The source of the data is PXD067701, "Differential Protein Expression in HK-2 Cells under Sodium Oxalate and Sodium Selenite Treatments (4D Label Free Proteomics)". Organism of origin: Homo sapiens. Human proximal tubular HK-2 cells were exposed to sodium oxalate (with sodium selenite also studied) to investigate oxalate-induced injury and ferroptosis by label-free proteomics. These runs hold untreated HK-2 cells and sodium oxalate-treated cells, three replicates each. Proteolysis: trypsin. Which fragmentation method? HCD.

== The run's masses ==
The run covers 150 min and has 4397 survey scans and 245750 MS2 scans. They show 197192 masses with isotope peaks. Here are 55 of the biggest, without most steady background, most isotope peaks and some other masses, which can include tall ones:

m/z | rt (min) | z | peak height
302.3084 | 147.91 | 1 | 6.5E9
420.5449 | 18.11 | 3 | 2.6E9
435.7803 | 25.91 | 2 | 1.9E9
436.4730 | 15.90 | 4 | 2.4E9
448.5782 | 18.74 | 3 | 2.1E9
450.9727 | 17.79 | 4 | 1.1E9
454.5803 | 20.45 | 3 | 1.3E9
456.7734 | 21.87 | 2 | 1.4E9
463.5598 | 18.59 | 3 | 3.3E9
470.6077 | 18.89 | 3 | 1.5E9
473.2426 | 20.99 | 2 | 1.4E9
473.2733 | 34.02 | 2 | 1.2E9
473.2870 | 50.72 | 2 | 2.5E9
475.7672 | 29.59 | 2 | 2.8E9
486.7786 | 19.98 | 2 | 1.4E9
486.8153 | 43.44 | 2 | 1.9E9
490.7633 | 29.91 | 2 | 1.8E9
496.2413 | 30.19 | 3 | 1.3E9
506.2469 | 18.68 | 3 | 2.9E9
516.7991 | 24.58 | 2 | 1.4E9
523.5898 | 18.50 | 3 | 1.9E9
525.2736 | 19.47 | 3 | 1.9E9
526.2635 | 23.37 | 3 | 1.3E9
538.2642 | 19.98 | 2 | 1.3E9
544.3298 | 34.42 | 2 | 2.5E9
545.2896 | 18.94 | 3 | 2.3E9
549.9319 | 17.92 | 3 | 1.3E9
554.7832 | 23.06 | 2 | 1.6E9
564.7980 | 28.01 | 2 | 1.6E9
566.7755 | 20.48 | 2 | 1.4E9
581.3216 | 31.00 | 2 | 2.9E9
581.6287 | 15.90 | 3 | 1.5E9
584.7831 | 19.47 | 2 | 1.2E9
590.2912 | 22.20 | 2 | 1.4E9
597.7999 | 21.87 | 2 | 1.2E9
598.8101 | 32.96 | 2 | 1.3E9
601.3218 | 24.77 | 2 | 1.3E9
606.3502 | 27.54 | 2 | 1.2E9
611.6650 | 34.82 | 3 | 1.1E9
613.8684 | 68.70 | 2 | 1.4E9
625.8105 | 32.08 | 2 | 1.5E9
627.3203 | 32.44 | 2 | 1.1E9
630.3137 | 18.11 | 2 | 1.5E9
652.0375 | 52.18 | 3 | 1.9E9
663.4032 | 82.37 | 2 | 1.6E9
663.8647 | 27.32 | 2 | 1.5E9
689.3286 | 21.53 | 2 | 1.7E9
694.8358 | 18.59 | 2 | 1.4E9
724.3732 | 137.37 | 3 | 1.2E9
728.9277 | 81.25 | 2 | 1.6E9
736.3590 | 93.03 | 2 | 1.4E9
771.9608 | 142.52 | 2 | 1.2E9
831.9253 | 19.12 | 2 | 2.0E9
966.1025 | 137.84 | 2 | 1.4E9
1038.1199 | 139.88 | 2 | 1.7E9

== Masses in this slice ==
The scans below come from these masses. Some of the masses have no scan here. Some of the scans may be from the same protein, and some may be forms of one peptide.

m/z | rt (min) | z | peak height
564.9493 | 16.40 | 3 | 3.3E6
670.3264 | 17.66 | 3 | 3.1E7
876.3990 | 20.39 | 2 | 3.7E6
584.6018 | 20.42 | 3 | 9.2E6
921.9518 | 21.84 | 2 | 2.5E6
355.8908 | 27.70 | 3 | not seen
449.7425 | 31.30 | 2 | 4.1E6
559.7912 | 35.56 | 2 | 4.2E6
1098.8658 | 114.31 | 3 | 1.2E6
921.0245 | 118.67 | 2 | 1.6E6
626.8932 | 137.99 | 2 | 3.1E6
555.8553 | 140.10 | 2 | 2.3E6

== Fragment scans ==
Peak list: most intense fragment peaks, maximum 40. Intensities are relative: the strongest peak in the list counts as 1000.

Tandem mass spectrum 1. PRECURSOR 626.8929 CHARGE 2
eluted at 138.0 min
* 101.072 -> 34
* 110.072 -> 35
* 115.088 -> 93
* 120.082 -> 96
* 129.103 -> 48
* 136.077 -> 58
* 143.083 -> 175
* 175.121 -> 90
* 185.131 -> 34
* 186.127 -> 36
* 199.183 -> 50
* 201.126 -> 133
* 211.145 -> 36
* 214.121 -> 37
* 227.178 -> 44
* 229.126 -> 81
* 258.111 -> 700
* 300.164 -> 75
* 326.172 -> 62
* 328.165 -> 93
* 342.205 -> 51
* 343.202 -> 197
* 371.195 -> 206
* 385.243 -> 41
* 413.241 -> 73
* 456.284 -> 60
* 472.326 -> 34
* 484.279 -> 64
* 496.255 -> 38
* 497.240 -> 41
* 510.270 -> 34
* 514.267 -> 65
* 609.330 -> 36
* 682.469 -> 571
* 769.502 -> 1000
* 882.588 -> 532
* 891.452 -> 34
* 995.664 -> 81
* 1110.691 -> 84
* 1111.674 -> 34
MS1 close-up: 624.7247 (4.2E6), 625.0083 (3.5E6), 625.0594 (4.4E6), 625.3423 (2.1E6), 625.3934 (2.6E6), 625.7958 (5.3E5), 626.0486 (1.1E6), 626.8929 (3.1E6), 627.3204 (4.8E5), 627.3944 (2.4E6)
Peaks accounted for: 175.121 is y1, 472.326 is y4, 682.469 is y6, 769.502 is y7, 882.588 is y8, 995.664 is y9, 1110.691 is y10, 143.083 is b2, 258.111 is b3, 371.195 is b4, 484.279 is b5, 115.088 is a2, 343.202 is a4, 456.284 is a5, 185.131 is internal LA, 199.183 is internal LL-CO, 201.126 is internal LS, 211.145 is internal PL, 227.178 is internal LL, 342.205 is internal DLL, 413.241 is internal ADLL
Best match: AADLLSPLALLR
Reliability: near certain, 99%
Close rivals: none found

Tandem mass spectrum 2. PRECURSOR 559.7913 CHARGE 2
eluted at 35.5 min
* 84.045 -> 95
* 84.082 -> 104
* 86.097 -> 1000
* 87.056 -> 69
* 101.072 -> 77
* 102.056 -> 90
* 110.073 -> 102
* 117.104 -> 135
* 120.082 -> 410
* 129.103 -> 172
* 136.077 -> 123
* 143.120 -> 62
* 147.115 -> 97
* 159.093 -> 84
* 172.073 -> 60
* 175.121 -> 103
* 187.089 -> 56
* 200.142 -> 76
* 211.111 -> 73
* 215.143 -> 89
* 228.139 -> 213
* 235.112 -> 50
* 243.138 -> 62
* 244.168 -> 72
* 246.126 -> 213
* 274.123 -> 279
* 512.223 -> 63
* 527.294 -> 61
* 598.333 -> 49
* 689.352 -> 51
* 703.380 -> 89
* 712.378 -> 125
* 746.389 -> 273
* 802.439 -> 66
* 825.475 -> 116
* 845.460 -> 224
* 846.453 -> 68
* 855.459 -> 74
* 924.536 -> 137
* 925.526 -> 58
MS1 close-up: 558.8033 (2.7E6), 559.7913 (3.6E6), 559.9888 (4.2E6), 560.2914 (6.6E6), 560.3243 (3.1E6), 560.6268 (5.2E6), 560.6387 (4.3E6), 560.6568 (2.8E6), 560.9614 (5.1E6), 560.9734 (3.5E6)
Peaks accounted for: 175.121 is y1, 746.389 is y7, 845.460 is y8, 274.123 is b2, 246.126 is a2, 172.073 is internal NG, 215.143 is internal LT, 243.138 is internal EL, 84.045 is E-H2O immonium, 86.097 is L/I immonium, 87.056 is N immonium, 102.056 is E immonium, 159.093 is W immonium
Best match: SWVGELTNGR
Reliability: likely, 75%
Close rivals: none found

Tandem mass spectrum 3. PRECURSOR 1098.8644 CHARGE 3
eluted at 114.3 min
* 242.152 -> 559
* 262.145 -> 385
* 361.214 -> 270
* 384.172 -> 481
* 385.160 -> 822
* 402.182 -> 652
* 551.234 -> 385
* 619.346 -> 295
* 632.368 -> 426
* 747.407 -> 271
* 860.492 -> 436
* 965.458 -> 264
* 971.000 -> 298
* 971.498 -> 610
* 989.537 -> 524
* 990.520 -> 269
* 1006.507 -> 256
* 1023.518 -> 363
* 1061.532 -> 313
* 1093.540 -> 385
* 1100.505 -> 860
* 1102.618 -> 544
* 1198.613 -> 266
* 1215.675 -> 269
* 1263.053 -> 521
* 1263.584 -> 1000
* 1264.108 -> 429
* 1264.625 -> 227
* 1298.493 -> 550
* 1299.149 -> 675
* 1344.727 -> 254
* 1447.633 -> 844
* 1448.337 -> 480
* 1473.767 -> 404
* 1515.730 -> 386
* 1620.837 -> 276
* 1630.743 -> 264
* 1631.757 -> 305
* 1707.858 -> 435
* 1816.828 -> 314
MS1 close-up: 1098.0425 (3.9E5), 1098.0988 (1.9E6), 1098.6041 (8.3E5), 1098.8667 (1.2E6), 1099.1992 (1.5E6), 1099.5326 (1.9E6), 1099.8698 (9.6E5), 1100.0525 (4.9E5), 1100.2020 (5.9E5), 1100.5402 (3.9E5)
Peaks accounted for: 262.145 is y2, 361.214 is y3, 632.368 is y6, 1061.532 is y10, 1198.613 is y11, 1515.730 is y14, 1630.743 is y15, 1816.828 is y16, 242.152 is b2, 402.182 is b3, 384.172 is b3-H2O, 385.160 is b3-NH3, 1631.757 is y15 isotope
Best match: QIC(cam)PSLAGFQFTQWDSETHNESVSALVDK
Reliability: very likely, 90%
Close rivals: none found
Probably co-isolated: GTSNMSFEELLELQSQVGTK/2 at m/z 1099.55, with 619.346 is y6, 747.407 is y7, 860.492 is y8, 989.537 is y9, 1102.618 is y10

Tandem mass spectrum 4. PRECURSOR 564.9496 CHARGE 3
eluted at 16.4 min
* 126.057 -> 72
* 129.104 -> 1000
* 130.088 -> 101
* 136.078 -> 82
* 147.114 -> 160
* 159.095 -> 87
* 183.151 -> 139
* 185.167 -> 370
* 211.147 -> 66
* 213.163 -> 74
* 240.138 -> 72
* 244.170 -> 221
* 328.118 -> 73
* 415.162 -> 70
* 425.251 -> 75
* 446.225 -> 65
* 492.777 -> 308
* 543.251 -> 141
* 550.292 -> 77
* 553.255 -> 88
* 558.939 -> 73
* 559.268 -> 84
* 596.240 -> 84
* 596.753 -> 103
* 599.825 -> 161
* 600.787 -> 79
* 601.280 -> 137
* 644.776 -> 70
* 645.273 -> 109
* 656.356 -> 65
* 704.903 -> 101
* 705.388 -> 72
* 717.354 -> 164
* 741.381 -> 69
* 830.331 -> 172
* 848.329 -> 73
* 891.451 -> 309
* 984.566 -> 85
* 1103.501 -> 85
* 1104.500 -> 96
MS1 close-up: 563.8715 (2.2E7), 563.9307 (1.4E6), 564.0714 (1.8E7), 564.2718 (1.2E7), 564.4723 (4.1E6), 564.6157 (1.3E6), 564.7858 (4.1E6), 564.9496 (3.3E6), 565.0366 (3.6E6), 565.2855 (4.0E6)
Peaks accounted for: 147.114 is y1, 891.451 is y8, 446.225 is y8²⁺, 717.354 is y13²⁺, 129.104 is y1-H2O, 130.088 is y1-NH3, 558.939 is parent-H2O³⁺, 559.268 is parent-NH3³⁺, 136.078 is Y immonium
Best match: MKPDDSKPPVYGAC(cam)K
Reliability: toss-up, 50%
Close rivals: none found

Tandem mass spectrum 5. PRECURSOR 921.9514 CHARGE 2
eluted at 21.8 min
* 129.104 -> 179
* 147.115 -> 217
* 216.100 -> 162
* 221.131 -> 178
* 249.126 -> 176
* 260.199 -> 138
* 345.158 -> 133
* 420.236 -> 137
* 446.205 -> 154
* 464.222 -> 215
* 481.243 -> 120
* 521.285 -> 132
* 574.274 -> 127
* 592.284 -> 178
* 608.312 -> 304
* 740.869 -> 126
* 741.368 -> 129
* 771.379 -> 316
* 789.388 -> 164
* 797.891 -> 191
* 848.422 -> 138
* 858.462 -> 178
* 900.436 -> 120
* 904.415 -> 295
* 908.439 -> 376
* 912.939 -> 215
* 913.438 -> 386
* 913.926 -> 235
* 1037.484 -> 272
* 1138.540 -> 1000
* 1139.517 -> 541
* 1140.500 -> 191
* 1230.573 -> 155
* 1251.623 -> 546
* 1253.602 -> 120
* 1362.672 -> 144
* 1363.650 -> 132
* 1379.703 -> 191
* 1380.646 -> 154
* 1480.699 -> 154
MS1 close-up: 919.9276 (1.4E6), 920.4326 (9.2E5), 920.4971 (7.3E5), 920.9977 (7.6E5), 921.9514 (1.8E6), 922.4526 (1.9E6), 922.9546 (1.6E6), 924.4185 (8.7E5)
Peaks accounted for: 147.115 is y1, 260.199 is y2, 420.236 is y3, 521.285 is y4, 608.312 is y5, 771.379 is y6, 908.439 is y7, 1037.484 is y8, 1138.540 is y9, 1251.623 is y10, 1379.703 is y11, 1480.699 is y12, 740.869 is y12²⁺, 797.891 is y13²⁺, 848.422 is y14²⁺, 249.126 is b2, 464.222 is b4, 592.284 is b5, 129.104 is y1-H2O, 1362.672 is y11-NH3, 345.158 is b3-H2O, 446.205 is b4-H2O, 574.274 is b5-H2O, 789.388 is b7-NH3, 221.131 is a2, 912.939 is parent-H2O²⁺, 913.438 is parent-NH3²⁺, 216.100 is internal TN, 481.243 is internal ITEH, 741.368 is y12²⁺ isotope
Best match: FTNTQITEHYSTC(cam)IK
Reliability: near certain, 99%
Close rivals: none found

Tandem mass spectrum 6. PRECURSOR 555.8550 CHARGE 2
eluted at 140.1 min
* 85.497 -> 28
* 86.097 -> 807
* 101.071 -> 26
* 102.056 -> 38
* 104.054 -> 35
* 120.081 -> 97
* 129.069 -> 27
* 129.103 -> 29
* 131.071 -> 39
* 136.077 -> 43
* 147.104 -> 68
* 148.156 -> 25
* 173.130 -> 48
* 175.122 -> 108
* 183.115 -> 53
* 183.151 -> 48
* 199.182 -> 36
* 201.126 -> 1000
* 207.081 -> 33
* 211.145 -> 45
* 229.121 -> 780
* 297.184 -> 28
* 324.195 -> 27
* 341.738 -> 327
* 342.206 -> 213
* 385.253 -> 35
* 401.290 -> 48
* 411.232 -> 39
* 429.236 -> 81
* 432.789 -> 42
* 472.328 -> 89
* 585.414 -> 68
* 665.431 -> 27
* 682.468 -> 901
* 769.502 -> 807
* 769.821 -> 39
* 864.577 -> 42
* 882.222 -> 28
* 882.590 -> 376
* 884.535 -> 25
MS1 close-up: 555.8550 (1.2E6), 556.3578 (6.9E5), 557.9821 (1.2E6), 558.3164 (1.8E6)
Compared with scan 1, the neutral mass is about 142.08 Da lighter. Recurring here: that scan's y1, y4, y6, y7 and y8. Shifted by that mass: scan 1's b4 to 229.121 (b2 here), b5 to 342.206 (b3 here).
Peaks accounted for: 175.122 is y1, 401.290 is y3, 472.328 is y4, 585.414 is y5, 682.468 is y6, 341.738 is y6²⁺, 769.502 is y7, 385.253 is y7²⁺, 882.590 is y8, 229.121 is b2, 342.206 is b3, 429.236 is b4, 864.577 is y8-H2O, 432.789 is y8-H2O²⁺, 324.195 is b3-H2O, 411.232 is b4-H2O, 201.126 is a2, 183.151 is internal PL-CO, 211.145 is internal PL, 86.097 is L/I immonium
Best match: DLLSPLALLR
Reliability: near certain, 99%
Close rivals: none found

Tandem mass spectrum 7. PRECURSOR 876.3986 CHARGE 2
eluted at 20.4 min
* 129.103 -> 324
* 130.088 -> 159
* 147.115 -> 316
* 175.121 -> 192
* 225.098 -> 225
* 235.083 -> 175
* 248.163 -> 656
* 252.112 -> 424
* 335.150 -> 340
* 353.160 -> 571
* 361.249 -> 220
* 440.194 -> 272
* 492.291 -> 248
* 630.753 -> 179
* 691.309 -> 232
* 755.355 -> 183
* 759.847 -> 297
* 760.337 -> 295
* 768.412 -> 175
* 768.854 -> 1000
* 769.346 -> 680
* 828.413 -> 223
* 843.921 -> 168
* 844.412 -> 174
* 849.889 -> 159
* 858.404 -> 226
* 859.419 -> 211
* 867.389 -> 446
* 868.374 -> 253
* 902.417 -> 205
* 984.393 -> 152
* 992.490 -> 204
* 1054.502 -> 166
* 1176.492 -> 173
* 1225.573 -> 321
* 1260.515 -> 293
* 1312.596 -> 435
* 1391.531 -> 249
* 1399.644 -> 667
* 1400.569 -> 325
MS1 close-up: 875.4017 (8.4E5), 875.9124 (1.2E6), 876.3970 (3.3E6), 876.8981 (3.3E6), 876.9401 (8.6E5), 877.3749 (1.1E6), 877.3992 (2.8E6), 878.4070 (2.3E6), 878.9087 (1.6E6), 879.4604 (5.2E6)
Peaks accounted for: 147.115 is y1, 248.163 is y2, 361.249 is y3, 492.291 is y4, 768.412 is y6, 1054.502 is y9, 1225.573 is y11, 1312.596 is y12, 1399.644 is y13, 768.854 is y14²⁺, 353.160 is b3, 440.194 is b4, 984.393 is b10, 1260.515 is b12, 630.753 is b12²⁺, 1391.531 is b13, 129.103 is y1-H2O, 130.088 is y1-NH3, 691.309 is y13-H2O²⁺, 759.847 is y14-H2O²⁺, 760.337 is y14-NH3²⁺, 335.150 is b3-H2O, 867.389 is parent-H2O²⁺
Best match: SQHSSGNGNDFEMITK
Reliability: near certain, 99%
Close rivals: none found

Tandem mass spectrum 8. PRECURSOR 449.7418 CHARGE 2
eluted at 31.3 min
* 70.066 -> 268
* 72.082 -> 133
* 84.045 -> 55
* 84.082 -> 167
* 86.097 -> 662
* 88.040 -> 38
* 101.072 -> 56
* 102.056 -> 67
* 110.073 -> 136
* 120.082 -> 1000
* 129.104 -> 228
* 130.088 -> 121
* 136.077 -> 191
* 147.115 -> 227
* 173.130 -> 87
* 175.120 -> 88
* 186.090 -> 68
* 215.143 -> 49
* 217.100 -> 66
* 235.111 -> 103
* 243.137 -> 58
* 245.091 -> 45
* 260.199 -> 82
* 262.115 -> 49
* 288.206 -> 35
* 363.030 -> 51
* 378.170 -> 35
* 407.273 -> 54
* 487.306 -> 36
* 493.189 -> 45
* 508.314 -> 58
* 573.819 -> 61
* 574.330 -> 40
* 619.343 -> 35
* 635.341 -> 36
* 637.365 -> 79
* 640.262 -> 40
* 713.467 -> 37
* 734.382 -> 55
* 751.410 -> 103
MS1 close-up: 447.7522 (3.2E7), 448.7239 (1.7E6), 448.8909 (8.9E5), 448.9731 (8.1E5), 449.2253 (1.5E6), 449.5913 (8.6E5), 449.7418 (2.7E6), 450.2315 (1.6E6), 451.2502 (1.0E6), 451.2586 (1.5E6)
Peaks accounted for: 147.115 is y1, 260.199 is y2, 407.273 is y3, 508.314 is y4, 637.365 is y5, 751.410 is y6, 262.115 is b2, 129.104 is y1-H2O, 130.088 is y1-NH3, 619.343 is y5-H2O, 734.382 is y6-NH3, 245.091 is b2-NH3, 378.170 is internal ETF, 84.045 is E-H2O immonium, 84.082 is K-NH3 immonium, 86.097 is L/I immonium, 102.056 is E immonium, 120.082 is F immonium
Best match: FNETFLK
Reliability: near certain, 99%
Close rivals: none found

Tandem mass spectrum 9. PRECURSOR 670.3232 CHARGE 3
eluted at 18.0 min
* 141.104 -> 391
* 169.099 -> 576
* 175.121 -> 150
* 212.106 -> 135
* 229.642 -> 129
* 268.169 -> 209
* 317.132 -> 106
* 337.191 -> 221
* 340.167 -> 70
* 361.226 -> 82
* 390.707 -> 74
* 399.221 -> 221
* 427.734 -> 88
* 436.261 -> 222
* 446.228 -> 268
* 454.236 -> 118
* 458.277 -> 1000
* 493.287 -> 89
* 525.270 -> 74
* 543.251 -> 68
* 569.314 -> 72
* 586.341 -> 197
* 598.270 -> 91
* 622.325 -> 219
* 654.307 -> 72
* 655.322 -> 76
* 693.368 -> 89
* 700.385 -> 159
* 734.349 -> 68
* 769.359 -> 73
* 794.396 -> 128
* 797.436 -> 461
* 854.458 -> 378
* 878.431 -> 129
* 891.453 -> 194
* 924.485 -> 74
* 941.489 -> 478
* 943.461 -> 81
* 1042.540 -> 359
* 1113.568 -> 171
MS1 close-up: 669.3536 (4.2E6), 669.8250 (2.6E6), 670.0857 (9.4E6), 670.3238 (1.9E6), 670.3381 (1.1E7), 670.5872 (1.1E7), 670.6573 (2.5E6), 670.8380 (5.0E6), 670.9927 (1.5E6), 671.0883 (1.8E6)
Peaks accounted for: 598.270 is y5, 794.396 is y7, 891.453 is y8, 446.228 is y8²⁺, 317.132 is b3, 655.322 is b6-H2O
Best match: MGQMKPDDSKPPVYGAC(cam)K
Reliability: toss-up, 60%
Close rivals: none found

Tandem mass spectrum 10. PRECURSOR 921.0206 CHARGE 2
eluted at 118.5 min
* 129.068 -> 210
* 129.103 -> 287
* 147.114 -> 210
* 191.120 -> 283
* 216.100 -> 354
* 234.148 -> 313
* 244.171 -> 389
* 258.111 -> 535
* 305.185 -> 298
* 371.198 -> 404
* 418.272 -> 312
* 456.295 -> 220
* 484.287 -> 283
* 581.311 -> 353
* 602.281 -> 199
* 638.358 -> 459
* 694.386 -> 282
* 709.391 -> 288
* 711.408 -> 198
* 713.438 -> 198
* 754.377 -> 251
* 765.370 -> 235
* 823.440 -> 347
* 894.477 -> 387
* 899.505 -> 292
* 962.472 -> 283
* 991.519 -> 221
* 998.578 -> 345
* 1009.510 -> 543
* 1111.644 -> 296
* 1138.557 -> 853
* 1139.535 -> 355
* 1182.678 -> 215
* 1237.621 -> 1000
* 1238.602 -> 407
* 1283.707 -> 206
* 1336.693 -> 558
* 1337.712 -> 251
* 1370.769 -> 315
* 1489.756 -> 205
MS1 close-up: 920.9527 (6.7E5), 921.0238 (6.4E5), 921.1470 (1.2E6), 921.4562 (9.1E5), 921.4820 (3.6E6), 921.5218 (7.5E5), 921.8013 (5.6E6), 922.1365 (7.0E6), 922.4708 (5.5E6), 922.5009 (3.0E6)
Peaks accounted for: 456.295 is y4, 713.438 is y7, 899.505 is y9, 998.578 is y10, 1111.644 is y11, 1182.678 is y12, 1283.707 is y13, 1370.769 is y14
Best match: GNVSLSTAIVADLGSPLAR
Reliability: very likely, 90%
Close rivals: none found

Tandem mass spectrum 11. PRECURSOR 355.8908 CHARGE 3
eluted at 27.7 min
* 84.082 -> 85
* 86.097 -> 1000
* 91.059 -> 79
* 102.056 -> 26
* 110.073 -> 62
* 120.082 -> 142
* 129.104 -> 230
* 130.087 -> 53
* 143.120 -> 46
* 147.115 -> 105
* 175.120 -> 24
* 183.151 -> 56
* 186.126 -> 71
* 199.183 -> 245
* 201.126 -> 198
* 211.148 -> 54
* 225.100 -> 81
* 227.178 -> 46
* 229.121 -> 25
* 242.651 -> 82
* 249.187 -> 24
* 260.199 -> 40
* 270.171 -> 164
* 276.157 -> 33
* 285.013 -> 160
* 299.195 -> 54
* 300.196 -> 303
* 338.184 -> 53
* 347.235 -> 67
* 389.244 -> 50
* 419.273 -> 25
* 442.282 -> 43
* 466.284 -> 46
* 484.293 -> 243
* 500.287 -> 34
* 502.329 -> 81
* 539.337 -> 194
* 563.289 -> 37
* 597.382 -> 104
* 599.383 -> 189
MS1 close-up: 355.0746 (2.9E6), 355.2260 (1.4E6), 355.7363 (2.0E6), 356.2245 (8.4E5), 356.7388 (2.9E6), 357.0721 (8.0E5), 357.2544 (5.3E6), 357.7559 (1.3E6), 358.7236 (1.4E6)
Peaks accounted for: 175.120 is y1, 442.282 is y4, 539.337 is y5, 270.171 is y5²⁺, 419.273 is y8²⁺, 229.121 is b2, 201.126 is a2, 84.082 is K-NH3 immonium, 86.097 is L/I immonium
Best match: DLLGKPLGPR
Reliability: toss-up, 50%
Close rivals: none found

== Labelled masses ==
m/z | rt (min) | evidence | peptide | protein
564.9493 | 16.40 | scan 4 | MKPDDSKPPVYGAC(cam)K (only a guess) | FAH, if the peptide is right
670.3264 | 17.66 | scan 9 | MGQMKPDDSKPPVYGAC(cam)K (uncertain) | FAH, if the peptide is right
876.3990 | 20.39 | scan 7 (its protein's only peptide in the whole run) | SQHSSGNGNDFEMITK | SEC62 (rests on one peptide)
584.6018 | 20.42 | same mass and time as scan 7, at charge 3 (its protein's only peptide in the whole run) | SQHSSGNGNDFEMITK | SEC62 (rests on one peptide)
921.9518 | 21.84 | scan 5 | FTNTQITEHYSTC(cam)IK | NCAPH
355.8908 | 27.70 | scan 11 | DLLGKPLGPR (only a guess) | RAVER1 (or a close relative), if the peptide is right
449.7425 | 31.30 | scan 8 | FNETFLK | NAA15
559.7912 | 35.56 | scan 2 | SWVGELTNGR (uncertain) | PSMA3, if the peptide is right
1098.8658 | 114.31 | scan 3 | QIC(cam)PSLAGFQFTQWDSETHNESVSALVDK | NCAPH
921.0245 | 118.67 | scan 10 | GNVSLSTAIVADLGSPLAR | MFSD10
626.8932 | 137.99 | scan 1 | AADLLSPLALLR | MFSD10
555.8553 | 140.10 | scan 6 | DLLSPLALLR | MFSD10

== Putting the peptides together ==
- Scans 1, 6 and 10: 3 peptides of Major facilitator superfamily domain-containing protein 10 (MFSD10, Q14728). These scans cover residues 155-173 and 242-253 of its 455 residues.
- Scans 3 and 5: 2 peptides of Condensin complex subunit 2 (NCAPH, Q15003). These scans cover residues 102-116 and 314-342 of its 741 residues.